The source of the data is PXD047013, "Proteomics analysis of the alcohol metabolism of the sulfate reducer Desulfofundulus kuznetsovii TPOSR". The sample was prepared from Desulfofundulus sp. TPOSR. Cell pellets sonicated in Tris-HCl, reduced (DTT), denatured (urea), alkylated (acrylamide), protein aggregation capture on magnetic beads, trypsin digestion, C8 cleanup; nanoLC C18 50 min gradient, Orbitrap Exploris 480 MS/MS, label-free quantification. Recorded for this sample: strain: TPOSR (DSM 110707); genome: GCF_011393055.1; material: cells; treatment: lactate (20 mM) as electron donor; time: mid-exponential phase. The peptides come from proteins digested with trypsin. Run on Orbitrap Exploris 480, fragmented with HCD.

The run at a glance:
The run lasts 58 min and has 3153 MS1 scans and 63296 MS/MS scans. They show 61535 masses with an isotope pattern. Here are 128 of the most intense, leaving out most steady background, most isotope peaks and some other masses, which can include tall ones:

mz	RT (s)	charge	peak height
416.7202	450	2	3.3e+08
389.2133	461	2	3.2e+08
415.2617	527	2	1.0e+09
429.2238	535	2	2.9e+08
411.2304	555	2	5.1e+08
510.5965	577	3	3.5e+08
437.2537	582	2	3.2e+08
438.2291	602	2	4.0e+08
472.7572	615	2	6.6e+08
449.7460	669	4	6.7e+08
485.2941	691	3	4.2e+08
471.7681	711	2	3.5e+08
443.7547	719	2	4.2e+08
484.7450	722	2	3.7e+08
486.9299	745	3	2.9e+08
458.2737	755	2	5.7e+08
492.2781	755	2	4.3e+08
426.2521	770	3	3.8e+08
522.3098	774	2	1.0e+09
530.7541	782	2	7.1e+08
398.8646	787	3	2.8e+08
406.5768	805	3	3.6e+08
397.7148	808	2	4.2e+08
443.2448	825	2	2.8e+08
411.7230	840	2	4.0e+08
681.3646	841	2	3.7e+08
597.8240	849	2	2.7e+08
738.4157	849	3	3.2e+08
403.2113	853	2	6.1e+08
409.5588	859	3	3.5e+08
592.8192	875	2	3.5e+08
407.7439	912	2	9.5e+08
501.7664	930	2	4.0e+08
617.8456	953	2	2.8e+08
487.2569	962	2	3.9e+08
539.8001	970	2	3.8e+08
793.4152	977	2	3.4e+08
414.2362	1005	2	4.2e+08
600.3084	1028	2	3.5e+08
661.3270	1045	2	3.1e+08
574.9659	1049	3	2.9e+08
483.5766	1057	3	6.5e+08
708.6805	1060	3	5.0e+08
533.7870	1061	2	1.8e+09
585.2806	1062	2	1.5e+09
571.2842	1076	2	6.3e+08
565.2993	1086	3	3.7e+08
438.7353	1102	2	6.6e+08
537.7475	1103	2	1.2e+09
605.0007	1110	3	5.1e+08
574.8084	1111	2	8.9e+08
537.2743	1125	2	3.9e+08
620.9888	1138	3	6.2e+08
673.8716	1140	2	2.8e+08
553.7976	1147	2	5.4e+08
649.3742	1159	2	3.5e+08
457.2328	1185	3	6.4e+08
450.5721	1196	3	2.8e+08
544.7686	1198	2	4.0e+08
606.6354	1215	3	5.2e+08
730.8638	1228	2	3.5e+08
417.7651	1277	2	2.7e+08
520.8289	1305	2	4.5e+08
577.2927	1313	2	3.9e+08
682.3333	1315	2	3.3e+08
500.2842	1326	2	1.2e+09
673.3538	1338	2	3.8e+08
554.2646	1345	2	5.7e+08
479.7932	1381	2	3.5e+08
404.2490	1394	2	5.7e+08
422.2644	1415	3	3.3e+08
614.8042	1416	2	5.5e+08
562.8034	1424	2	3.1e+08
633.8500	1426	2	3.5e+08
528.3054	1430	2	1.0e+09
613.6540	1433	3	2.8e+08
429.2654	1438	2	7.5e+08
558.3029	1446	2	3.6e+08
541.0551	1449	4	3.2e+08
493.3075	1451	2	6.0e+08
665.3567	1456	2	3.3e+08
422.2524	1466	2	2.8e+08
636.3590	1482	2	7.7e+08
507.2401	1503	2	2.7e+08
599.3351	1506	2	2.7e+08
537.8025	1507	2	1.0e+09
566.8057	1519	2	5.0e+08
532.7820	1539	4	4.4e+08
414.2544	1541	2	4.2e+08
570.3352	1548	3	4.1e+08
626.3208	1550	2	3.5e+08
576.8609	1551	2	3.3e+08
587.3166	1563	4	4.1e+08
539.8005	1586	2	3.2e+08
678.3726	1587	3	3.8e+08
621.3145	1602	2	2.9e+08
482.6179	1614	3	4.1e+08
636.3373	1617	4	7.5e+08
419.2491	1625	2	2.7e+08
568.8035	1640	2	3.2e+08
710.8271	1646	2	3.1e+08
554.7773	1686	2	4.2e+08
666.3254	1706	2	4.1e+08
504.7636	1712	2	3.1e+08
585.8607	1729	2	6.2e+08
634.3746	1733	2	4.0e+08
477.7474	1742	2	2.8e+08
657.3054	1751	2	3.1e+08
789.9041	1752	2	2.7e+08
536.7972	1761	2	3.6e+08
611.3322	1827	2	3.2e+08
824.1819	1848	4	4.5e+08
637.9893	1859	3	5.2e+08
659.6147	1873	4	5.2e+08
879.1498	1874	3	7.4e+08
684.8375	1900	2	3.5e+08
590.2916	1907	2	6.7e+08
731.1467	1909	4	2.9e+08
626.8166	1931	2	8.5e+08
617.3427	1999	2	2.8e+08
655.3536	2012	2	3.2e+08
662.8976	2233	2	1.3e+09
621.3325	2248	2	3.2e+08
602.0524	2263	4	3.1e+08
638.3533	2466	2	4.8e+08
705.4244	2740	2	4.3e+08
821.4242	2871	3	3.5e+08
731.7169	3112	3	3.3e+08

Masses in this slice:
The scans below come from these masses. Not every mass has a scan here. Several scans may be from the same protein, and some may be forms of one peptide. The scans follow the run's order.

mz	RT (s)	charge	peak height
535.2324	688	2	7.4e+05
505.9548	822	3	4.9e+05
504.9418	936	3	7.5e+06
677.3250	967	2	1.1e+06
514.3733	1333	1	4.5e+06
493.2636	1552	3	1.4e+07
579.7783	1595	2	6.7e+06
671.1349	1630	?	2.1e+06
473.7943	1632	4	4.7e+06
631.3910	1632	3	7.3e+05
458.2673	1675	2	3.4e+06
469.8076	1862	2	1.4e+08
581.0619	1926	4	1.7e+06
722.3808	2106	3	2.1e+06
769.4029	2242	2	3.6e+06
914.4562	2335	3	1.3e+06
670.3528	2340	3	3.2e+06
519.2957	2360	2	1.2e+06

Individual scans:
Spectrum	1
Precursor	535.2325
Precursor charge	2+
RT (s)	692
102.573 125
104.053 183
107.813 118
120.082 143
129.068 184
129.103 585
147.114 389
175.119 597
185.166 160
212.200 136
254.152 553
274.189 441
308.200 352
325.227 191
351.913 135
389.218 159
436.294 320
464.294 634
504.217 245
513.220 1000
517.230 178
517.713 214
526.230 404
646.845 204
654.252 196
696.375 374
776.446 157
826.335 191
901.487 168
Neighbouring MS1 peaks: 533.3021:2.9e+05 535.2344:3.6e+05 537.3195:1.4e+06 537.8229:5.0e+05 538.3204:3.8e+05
Possible sequences: none found

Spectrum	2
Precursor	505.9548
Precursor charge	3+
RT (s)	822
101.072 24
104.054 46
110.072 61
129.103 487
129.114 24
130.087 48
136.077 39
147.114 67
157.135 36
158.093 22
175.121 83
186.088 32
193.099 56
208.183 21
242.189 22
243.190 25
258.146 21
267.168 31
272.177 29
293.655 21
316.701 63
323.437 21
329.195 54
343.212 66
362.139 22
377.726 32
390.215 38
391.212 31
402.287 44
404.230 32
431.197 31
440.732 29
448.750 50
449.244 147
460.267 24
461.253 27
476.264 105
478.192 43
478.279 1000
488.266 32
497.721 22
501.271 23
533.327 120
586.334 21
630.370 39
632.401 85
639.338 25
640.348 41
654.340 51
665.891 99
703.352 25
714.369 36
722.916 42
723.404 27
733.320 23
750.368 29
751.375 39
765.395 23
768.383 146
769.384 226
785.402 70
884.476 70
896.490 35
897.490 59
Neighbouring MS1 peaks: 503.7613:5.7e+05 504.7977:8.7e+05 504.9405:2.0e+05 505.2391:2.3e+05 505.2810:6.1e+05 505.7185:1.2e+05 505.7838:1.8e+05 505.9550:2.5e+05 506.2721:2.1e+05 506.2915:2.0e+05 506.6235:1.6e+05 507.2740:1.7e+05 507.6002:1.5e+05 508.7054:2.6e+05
Possible sequences:
1. ANATRAEAVVMVKR [99%]
Fragment assignments: 104.05 = M immonium, 129.11 = R immonium, 158.09 = a(2)+, 175.12 = y(1)+, 186.09 = b(2)+, 267.17 = y(4)++, 316.70 = y(5)++, 402.29 = y(3)+, 533.33 = y(4)+, 630.37 = y(11)++, 632.40 = y(5)+, 665.89 = y(12)++, 714.37 = b(7)+, 722.92 = y(13)++, 768.38 = b(8)-NH3+, 785.40 = b(8)+, 884.48 = b(9)+

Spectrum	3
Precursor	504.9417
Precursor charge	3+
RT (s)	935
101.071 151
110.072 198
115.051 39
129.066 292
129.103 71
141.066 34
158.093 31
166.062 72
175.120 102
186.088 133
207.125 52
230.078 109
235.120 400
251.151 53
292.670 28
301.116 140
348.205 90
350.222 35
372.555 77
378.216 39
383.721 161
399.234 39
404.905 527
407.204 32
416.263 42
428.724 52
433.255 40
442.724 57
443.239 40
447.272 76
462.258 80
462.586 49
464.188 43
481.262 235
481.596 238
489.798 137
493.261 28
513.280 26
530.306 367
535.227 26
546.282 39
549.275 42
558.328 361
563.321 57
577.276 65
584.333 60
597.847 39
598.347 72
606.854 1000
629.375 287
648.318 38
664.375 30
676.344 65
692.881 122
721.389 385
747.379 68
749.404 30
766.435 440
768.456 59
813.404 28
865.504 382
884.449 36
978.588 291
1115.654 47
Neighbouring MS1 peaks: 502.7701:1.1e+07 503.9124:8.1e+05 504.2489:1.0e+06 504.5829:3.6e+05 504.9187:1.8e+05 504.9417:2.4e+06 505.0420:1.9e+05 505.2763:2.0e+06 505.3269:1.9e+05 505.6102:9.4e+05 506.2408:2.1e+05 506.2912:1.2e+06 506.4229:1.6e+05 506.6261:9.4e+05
Possible sequences:
1. AGGDPHLVHVNQLR [99%]
Fragment assignments: 101.07 = a(2)+, 110.07 = H immonium, 115.05 = int GG, 129.07 = b(2)+, 158.09 = a(3)+, 175.12 = y(1)+, 186.09 = b(3)+, 207.13 = int PH-CO, 230.08 = int GGD, 235.12 = int PH, 251.15 = int HL, 301.12 = b(4)+, 348.21 = int PHL, 350.22 = int HLV, 383.72 = y(6)++, 399.23 = y(3)-NH3+, 416.26 = y(3)+, 433.26 = y(7)++, 442.72 = b(9)++, 447.27 = int PHLV, 462.26 = y(12)+++, 481.26 = y(13)+++, 481.60 = y(13)+++ 13C, 489.80 = y(8)++, 513.28 = y(4)-NH3+, 530.31 = y(4)+, 535.23 = b(6)+, 549.28 = b(11)++, 558.33 = y(9)++, 584.33 = int PHLVH, 598.35 = y(10)-NH3++, 606.85 = y(10)++, 629.38 = y(5)+, 648.32 = b(7)+, 692.88 = y(12)++, 721.39 = y(13)++, 747.38 = b(8)+, 749.40 = y(6)-NH3+, 766.44 = y(6)+, 865.50 = y(7)+, 978.59 = y(8)+, 1115.65 = y(9)+

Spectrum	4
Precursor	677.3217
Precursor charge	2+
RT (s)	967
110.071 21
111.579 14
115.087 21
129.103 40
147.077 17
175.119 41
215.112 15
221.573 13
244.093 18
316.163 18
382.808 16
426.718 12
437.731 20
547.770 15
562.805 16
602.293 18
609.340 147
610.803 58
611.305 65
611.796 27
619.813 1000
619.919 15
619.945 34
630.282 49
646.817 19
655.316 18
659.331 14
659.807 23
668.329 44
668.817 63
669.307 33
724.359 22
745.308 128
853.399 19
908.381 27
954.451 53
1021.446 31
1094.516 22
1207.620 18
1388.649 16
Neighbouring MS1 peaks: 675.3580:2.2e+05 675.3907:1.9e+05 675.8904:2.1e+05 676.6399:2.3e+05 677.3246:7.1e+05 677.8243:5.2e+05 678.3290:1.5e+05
Possible sequences:
1. DQRTEDYITGR [90%]
Fragment assignments: 175.12 = y(1)+, 215.11 = y(2)-NH3+, 244.09 = b(2)+, 316.16 = y(3)-NH3+, 609.34 = y(5)+, 610.80 = y(10)-H2O++, 611.31 = y(10)-NH3++, 619.81 = y(10)++, 630.28 = b(5)+, 668.33 = precursor-H2O++, 668.82 = precursor-NH3++, 724.36 = y(6)+, 745.31 = b(6)+, 853.40 = y(7)+, 908.38 = b(7)+, 954.45 = y(8)+, 1021.45 = b(8)+

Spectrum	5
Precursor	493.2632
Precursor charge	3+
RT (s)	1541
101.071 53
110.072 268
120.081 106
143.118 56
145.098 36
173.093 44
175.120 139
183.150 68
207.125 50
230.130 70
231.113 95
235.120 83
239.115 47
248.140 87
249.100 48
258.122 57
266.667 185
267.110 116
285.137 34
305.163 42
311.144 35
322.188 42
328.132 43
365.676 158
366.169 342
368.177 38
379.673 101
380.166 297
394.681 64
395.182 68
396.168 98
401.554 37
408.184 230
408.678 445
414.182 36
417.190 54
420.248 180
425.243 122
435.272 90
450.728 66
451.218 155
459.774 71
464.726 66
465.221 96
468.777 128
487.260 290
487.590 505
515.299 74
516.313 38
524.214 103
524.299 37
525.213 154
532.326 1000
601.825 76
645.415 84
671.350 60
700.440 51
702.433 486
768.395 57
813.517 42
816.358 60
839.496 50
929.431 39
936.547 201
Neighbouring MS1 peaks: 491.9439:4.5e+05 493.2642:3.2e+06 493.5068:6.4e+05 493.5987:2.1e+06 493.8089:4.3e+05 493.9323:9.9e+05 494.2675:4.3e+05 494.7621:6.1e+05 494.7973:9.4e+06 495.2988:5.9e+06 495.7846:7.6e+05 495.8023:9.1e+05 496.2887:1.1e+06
Possible sequences:
1. QFHEPHGLPIFR [99%]
Fragment assignments: 101.07 = a(1)+, 110.07 = H immonium, 120.08 = F immonium, 175.12 = y(1)+, 207.13 = int PH-CO, 235.12 = int PH, 239.12 = int HE-CO, 248.14 = a(2)+, 249.10 = int HE-H2O, 258.12 = b(2)-H2O+, 266.67 = y(4)++, 267.11 = int HE, 285.14 = int FH, 305.16 = y(2)-NH3+, 311.14 = b(5)-H2O++, 322.19 = y(2)+, 379.67 = b(6)-H2O++, 380.17 = b(6)-NH3++, 395.18 = b(3)-H2O+, 396.17 = b(3)-NH3+, 401.55 = y(10)+++, 408.18 = b(7)-H2O++, 408.68 = b(7)-NH3++, 414.18 = int FHE, 417.19 = b(7)++, 420.25 = y(7)++, 435.27 = y(3)+, 464.73 = b(8)-H2O++, 465.22 = b(8)-NH3++, 468.78 = y(8)++, 487.26 = precursor-H2O+++, 487.59 = precursor-NH3+++, 515.30 = y(4)-NH3+, 524.30 = y(9)-H2O++, 525.21 = b(4)-NH3+, 532.33 = y(4)+, 601.83 = y(10)++, 645.42 = y(5)+, 702.43 = y(6)+, 839.50 = y(7)+, 929.43 = b(8)-NH3+, 936.55 = y(8)+

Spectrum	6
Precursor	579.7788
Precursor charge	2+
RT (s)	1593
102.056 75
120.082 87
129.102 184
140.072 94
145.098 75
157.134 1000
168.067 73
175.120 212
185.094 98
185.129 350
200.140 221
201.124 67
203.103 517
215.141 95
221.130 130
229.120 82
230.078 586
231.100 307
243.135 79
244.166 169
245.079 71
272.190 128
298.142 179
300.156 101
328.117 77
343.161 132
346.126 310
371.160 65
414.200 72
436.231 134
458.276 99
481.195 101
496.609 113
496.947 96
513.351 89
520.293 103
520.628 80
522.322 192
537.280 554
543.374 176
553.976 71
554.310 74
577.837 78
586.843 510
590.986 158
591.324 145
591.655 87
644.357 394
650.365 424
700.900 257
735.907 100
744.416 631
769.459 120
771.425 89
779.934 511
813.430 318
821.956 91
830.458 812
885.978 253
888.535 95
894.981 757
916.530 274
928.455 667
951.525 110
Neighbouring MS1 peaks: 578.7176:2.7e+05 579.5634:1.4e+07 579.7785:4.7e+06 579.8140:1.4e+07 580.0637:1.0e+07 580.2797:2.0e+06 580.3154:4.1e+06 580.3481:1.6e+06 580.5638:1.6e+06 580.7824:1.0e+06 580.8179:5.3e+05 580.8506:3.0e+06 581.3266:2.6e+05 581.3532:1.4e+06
Possible sequences:
1. TEDYITGRFG [99%]
Fragment assignments: 102.06 = E immonium, 120.08 = F immonium, 203.10 = a(2)+, 231.10 = b(2)+, 328.12 = b(3)-H2O+, 346.13 = b(3)+, 436.23 = y(4)+, 537.28 = y(5)+, 650.37 = y(6)+, 813.43 = y(7)+, 928.46 = y(8)+

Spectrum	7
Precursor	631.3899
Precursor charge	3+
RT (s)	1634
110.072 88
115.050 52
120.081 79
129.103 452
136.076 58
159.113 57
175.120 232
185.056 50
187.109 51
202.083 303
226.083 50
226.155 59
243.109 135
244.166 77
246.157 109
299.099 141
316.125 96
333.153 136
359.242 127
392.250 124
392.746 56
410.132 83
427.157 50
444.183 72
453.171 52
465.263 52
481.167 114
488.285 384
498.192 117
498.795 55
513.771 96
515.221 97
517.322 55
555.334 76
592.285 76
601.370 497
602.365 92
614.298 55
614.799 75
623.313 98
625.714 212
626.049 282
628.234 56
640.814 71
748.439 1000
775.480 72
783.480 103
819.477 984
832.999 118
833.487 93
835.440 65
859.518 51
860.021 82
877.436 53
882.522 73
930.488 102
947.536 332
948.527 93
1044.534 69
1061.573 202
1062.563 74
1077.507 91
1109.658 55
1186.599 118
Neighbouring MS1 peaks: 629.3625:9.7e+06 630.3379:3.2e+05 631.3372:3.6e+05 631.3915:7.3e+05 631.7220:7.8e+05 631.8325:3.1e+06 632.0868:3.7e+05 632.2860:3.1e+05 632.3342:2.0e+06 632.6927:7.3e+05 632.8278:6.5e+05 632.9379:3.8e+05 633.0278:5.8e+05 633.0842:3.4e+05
Possible sequences:
1. KVDELGRVVIPIELRR [90%]
Fragment assignments: 175.12 = y(1)+, 392.25 = y(6)++, 498.80 = b(9)++, 517.32 = y(13)+++, 555.33 = b(10)++, 625.71 = precursor-NH3+++, 626.05 = precursor-NH3+++ 13C, 775.48 = y(13)++, 783.48 = y(6)+, 833.00 = y(14)++, 859.52 = b(15)++, 860.02 = b(15)++ 13C, 882.52 = y(15)++, 1109.66 = b(10)+

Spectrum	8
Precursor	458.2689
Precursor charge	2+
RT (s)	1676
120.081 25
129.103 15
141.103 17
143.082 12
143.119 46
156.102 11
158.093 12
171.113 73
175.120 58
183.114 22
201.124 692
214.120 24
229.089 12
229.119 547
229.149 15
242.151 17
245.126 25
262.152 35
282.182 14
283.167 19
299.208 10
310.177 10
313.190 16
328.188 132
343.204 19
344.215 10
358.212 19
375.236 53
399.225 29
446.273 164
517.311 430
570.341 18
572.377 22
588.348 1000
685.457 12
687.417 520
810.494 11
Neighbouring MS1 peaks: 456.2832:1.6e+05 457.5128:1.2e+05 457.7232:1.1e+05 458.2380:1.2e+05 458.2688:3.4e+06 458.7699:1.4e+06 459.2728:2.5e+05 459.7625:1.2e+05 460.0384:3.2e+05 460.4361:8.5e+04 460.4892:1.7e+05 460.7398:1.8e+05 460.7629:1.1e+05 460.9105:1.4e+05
Possible sequences:
1. DLVAAALSR [99%]
Fragment assignments: 143.08 = int AA, 143.12 = int VA-CO, 158.09 = y(1)-NH3+, 171.11 = int VA, 175.12 = y(1)+, 201.12 = a(2)+, 214.12 = int AAA, 229.12 = b(2)+, 242.15 = int VAA, 245.13 = y(2)-NH3+, 262.15 = y(2)+, 310.18 = b(3)-H2O+, 313.19 = int VAAA, 328.19 = b(3)+, 344.22 = y(7)++, 358.21 = y(3)-NH3+, 375.24 = y(3)+, 399.23 = b(4)+, 446.27 = y(4)+, 517.31 = y(5)+, 570.34 = y(6)-H2O+, 588.35 = y(6)+, 687.42 = y(7)+

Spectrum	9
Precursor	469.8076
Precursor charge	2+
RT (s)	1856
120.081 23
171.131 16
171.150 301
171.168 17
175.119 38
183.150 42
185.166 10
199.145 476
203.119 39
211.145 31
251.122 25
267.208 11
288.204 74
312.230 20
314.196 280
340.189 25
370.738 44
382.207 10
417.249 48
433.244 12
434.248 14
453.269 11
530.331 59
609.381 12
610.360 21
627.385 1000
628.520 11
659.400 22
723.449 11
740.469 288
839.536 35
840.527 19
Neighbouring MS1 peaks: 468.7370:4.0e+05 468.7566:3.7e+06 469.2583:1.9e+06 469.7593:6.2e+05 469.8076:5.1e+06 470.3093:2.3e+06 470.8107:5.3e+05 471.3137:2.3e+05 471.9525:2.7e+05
Possible sequences:
1. VVIPIELR [99%]
Fragment assignments: 171.15 = a(2)+, 175.12 = y(1)+, 183.15 = int IP-CO, 199.15 = b(2)+, 211.15 = int IP, 288.20 = y(2)+, 312.23 = b(3)+, 314.20 = y(5)++, 340.19 = int PIE, 370.74 = y(6)++, 417.25 = y(3)+, 453.27 = int IPIE, 530.33 = y(4)+, 609.38 = y(5)-H2O+, 610.36 = y(5)-NH3+, 627.39 = y(5)+, 723.45 = y(6)-NH3+, 740.47 = y(6)+, 839.54 = y(7)+

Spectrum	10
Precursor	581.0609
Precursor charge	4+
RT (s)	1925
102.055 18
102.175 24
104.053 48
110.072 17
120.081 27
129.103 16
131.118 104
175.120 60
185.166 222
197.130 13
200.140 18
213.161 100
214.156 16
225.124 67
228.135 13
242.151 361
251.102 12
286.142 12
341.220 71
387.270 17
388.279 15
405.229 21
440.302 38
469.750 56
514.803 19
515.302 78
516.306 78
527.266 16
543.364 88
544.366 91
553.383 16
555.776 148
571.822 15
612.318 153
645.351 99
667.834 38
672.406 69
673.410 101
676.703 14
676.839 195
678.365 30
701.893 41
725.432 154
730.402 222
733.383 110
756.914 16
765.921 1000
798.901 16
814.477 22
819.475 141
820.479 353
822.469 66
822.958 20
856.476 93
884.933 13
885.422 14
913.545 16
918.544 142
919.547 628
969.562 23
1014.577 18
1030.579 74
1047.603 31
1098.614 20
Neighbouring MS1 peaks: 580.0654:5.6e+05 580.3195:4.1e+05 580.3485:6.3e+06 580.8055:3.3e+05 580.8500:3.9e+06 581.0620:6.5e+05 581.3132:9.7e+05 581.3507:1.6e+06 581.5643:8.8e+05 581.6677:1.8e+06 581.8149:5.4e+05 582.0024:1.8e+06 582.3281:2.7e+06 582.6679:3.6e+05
Possible sequences:
1. RIAVLGDMLELGDEAQAAHRR [99%]
Fragment assignments: 102.06 = E immonium, 104.05 = M immonium, 110.07 = H immonium, 175.12 = y(1)+, 286.14 = int LGD, 405.23 = y(7)++, 440.30 = b(4)+, 469.75 = y(8)++, 527.27 = y(9)++, 553.38 = b(5)+, 555.78 = y(10)++, 612.32 = y(11)++, 667.83 = y(12)-H2O++, 676.84 = y(12)++, 725.43 = b(7)+, 733.38 = y(13)++, 798.90 = y(14)++, 856.48 = b(8)+, 884.93 = y(16)++, 969.56 = b(9)+, 1098.61 = b(10)+
Apparently also in the isolation window: IQVFEGVVIR/2 at m/z 580.35, with 242.15 = b(2)+, 341.22 = b(3)+, 387.27 = y(3)+, 543.36 = y(5)+, 672.41 = y(6)+, 819.48 = y(7)+, 918.54 = y(8)+

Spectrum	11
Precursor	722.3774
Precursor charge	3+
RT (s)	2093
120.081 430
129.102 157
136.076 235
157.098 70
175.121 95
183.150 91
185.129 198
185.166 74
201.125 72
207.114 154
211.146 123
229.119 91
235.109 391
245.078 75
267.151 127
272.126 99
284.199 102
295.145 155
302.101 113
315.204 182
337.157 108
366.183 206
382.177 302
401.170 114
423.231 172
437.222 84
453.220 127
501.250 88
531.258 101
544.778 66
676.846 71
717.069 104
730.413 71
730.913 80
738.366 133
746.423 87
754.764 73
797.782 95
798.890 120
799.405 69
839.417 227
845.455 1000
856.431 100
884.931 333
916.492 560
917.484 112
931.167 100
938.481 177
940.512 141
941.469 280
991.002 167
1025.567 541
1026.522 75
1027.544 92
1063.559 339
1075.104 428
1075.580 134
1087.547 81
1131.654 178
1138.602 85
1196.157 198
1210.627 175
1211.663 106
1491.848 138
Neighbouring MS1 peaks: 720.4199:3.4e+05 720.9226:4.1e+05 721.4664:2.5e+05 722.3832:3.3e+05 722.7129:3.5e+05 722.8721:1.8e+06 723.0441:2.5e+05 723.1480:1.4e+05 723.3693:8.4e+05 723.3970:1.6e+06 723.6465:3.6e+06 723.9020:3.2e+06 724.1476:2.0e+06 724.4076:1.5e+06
Against scan 10, this peptide measures about 156.10 Da lighter. Recurring here: scan 10's y(1)+, y(12)++, y(14)++ and y(16)++. Shifted by that mass: scan 10's b(4)+ to 284.20 (b(3)+ here).
Possible sequences:
1. IAVLGDMLELGDEAQAAHRR [90%]
Fragment assignments: 175.12 = y(1)+, 185.13 = b(2)+, 284.20 = b(3)+, 676.85 = y(12)++, 798.89 = y(14)++, 884.93 = y(16)++, 938.48 = y(8)+, 941.47 = y(17)++, 991.00 = y(18)++, 1026.52 = y(19)++
Apparently also in the isolation window: YAFFAPANTFPAK/2 at m/z 722.87, with 235.11 = b(2)+, 315.20 = y(3)+, 382.18 = b(3)+, 845.46 = y(8)+, 916.49 = y(9)+, 1063.56 = y(10)+, 1210.63 = y(11)+

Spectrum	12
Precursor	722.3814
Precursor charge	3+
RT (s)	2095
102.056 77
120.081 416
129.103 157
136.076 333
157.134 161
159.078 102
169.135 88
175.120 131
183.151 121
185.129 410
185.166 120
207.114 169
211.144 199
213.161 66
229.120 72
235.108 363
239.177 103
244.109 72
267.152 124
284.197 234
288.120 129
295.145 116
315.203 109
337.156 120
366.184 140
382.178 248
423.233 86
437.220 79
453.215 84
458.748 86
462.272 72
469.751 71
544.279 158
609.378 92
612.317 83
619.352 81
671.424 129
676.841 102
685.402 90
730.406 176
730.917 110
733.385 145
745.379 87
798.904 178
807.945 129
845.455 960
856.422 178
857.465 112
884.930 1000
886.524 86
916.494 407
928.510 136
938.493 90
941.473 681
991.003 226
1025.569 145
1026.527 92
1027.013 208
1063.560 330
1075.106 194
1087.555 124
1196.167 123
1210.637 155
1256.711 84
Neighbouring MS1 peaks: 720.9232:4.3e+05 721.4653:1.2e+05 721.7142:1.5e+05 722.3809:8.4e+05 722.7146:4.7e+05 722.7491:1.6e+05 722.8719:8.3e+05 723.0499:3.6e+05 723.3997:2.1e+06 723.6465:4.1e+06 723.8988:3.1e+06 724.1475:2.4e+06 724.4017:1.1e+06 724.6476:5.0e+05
The same precursor as scan 11 and at about the same time. The peaks in common include that scan's y(1)+, y(8)+, y(12)++, y(14)++, y(16)++, y(17)++, y(18)++ and y(19)++.
Possible sequences:
1. IAVLGDMLELGDEAQAAHRR [99%]
Fragment assignments: 102.06 = E immonium, 157.13 = a(2)+, 175.12 = y(1)+, 185.13 = b(2)+, 284.20 = b(3)+, 469.75 = y(8)++, 612.32 = y(11)++, 676.84 = y(12)++, 733.39 = y(13)++, 798.90 = y(14)++, 856.42 = y(15)++, 884.93 = y(16)++, 938.49 = y(8)+, 941.47 = y(17)++, 991.00 = y(18)++, 1026.53 = y(19)++
Apparently also in the isolation window: YAFFAPANTFPAK/2 at m/z 722.87, with 235.11 = b(2)+, 315.20 = y(3)+, 382.18 = b(3)+, 462.27 = y(4)+, 845.46 = y(8)+, 916.49 = y(9)+, 1063.56 = y(10)+, 1210.64 = y(11)+

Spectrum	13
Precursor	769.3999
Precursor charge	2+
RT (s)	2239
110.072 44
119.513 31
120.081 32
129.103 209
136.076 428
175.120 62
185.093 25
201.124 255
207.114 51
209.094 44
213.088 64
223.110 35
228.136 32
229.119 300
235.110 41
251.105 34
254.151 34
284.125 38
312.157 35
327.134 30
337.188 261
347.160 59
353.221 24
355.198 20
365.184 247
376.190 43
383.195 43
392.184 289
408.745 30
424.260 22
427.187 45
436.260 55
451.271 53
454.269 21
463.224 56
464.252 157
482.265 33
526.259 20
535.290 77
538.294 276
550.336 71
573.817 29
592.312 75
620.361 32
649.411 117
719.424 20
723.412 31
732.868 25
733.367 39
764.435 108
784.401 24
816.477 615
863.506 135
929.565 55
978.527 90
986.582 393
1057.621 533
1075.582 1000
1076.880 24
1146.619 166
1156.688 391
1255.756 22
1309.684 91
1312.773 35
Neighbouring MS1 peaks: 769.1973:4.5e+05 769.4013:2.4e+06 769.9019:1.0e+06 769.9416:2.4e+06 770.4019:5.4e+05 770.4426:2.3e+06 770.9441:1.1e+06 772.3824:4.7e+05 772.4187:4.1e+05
Possible sequences:
1. DIYAPDVDVVYLR [99%]
Fragment assignments: 136.08 = Y immonium, 175.12 = y(1)+, 185.09 = int PD-CO, 201.12 = a(2)+, 207.11 = int YA-CO, 213.09 = int PD, 229.12 = b(2)+, 235.11 = int YA, 284.13 = int APD, 312.16 = int PDV, 383.20 = int APDV, 392.18 = b(3)+, 427.19 = int PDVD, 451.27 = y(3)+, 463.22 = b(4)+, 538.29 = y(9)++, 550.34 = y(4)+, 573.82 = y(10)++, 649.41 = y(5)+, 764.44 = y(6)+, 863.51 = y(7)+, 978.53 = y(8)+, 1075.58 = y(9)+, 1146.62 = y(10)+, 1309.68 = y(11)+

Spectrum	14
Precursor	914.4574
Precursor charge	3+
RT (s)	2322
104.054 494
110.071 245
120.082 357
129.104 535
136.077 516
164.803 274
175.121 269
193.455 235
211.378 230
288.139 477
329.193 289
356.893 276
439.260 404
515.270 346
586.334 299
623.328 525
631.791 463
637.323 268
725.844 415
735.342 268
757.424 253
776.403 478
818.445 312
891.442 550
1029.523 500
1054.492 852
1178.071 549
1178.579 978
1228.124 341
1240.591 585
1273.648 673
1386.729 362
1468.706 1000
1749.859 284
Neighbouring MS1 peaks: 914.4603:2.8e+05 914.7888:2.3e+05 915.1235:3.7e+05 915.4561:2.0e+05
Possible sequences:
1. VGMVFQRPNPFPMSVYDNVAYGPR [90%]
Fragment assignments: 104.05 = M immonium, 120.08 = F immonium, 129.10 = a(2)+, 136.08 = Y immonium, 175.12 = y(1)+, 288.14 = b(3)+, 329.19 = y(3)+, 515.27 = b(9)++, 637.32 = b(11)++, 725.84 = y(13)-H2O++, 776.40 = y(7)+, 818.45 = b(7)+, 891.44 = y(8)+, 1029.52 = b(9)+, 1054.49 = y(9)+, 1178.07 = y(20)++, 1178.58 = y(20)++ 13C, 1240.59 = y(11)+, 1273.65 = b(11)+, 1468.71 = y(13)+

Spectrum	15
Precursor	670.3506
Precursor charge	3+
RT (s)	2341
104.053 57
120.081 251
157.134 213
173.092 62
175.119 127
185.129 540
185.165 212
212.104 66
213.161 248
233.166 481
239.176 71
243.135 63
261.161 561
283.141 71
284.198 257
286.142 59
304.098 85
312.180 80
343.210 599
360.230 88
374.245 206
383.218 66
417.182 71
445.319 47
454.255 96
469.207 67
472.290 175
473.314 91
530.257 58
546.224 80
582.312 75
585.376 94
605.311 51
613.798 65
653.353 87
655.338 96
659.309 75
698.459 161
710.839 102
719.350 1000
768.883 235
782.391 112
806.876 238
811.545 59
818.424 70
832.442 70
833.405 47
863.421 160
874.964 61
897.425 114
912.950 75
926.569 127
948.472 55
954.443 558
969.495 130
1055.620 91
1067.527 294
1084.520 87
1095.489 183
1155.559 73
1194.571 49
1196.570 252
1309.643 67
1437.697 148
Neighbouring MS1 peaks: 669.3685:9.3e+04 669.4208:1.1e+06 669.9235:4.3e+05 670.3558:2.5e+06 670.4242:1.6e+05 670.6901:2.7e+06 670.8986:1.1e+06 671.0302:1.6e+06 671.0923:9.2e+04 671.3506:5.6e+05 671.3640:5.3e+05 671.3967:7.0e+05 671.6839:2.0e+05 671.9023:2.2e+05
Compared with scan 11, this peptide measures about 156.08 Da lighter. Shared peaks include scan 11's b(2)+, b(3)+ and y(1)+. Moved by the same mass, divided by the ion's charge: that scan's y(8)+ to 782.39 (y(7)+ here), y(16)++ to 806.88 (y(15)++ here), y(17)++ to 863.42 (y(16)++ here), y(18)++ to 912.95 (y(17)++ here), y(19)++ to 948.47 (y(18)++ here).
Possible sequences:
1. IAVLGDMLELGDEAQAAHR [90%]
Fragment assignments: 104.05 = M immonium, 157.13 = a(2)+, 175.12 = y(1)+, 185.13 = b(2)+, 284.20 = b(3)+, 286.14 = int LGD, 304.10 = int GDM, 312.18 = y(2)+, 383.22 = y(3)+, 417.18 = int LGDM, 454.26 = y(4)+, 469.21 = y(9)-NH3++, 582.31 = y(5)+, 653.35 = y(6)+, 655.34 = y(12)++, 782.39 = y(7)+, 806.88 = y(15)++, 863.42 = y(16)++, 897.43 = y(8)+, 912.95 = y(17)++, 948.47 = y(18)++, 954.44 = y(9)+, 1067.53 = y(10)+, 1196.57 = y(11)+, 1309.64 = y(12)+

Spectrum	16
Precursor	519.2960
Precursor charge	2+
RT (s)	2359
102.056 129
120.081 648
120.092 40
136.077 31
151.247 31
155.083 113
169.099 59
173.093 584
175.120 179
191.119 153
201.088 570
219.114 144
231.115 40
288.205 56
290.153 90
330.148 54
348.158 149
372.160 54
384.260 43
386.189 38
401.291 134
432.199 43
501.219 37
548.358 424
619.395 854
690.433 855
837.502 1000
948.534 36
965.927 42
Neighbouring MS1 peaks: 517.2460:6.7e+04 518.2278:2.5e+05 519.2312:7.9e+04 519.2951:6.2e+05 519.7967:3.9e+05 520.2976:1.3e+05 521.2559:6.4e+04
Possible sequences:
1. AEFAAFLLR [99%]
Fragment assignments: 102.06 = E immonium, 120.08 = F immonium, 173.09 = a(2)+, 175.12 = y(1)+, 191.12 = int FA-CO, 201.09 = b(2)+, 219.11 = int FA, 288.21 = y(2)+, 290.15 = int FAA, 330.15 = b(3)-H2O+, 348.16 = b(3)+, 384.26 = y(3)-NH3+, 401.29 = y(3)+, 548.36 = y(4)+, 619.40 = y(5)+, 690.43 = y(6)+, 837.50 = y(7)+, 948.53 = y(8)-H2O+

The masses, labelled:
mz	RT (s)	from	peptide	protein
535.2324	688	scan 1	no label	-
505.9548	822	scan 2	ANATRAEAVVMVKR	S-layer homology domain-containing protein (A0A1M6LQ64)
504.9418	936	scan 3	AGGDPHLVHVNQLR	purQ
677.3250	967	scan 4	DQRTEDYITGR	Phosphate ABC transporter ATP-binding protein, PhoT family (A0A1M6CFW5)
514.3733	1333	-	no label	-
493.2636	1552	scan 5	QFHEPHGLPIFR	purQ
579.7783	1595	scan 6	TEDYITGRFG	Phosphate ABC transporter ATP-binding protein, PhoT family (A0A1M6CFW5)
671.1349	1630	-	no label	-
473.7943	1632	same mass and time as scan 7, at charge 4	KVDELGRVVIPIELRR	Transcriptional pleiotropic regulator of transition state genes (A0A1M6HUV3)
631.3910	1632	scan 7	KVDELGRVVIPIELRR	Transcriptional pleiotropic regulator of transition state genes (A0A1M6HUV3)
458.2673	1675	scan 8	DLVAAALSR	murF
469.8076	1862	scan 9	VVIPIELR	Transcriptional pleiotropic regulator of transition state genes (A0A1M6HUV3)
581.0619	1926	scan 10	RIAVLGDMLELGDEAQAAHRR	murF
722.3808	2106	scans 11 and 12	IAVLGDMLELGDEAQAAHRR	murF
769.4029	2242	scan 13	DIYAPDVDVVYLR	Phosphate ABC transporter ATP-binding protein, PhoT family (A0A1M6CFW5)
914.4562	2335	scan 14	VGMVFQRPNPFPMSVYDNVAYGPR	Phosphate ABC transporter ATP-binding protein, PhoT family (A0A1M6CFW5)
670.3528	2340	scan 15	IAVLGDMLELGDEAQAAHR	murF
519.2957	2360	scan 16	AEFAAFLLR	S-layer homology domain-containing protein (A0A1M6LQ64)

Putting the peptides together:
- Scans 2 and 16: 2 peptides of S-layer homology domain-containing protein (SAMN02745219_03213, A0A1M6LQ64, Desulfofundulus thermosubterraneus). These scans cover residues 652-660 and 779-792 of its 800 residues.
- Scans 3 and 5: 2 peptides of Phosphoribosylformylglycinamidine synthase subunit PurQ (purQ, A0A1M6J4J2, Desulfofundulus thermosubterraneus). These scans cover residues 27-40 and 239-250 of its 259 residues.
- Scans 4, 6, 13 and 14: 4 peptides of Phosphate ABC transporter ATP-binding protein, PhoT family (SAMN02745219_00662, A0A1M6CFW5, Desulfofundulus thermosubterraneus). These scans cover residues 74-86, 89-112 and 241-253 of its 253 residues.
- Scans 7 and 9: 2 peptides of Transcriptional pleiotropic regulator of transition state genes (SAMN02745219_02111, A0A1M6HUV3, Desulfofundulus thermosubterraneus). These scans cover residues 9-24 of its 84 residues.
- Scans 8, 10, 11, 12 and 15: 4 peptides of UDP-N-acetylmuramoyl-tripeptide--D-alanyl-D-alanine ligase (murF, A0A1M6CD42, Desulfofundulus thermosubterraneus). These scans cover residues 121-129 and 359-379 of its 456 residues.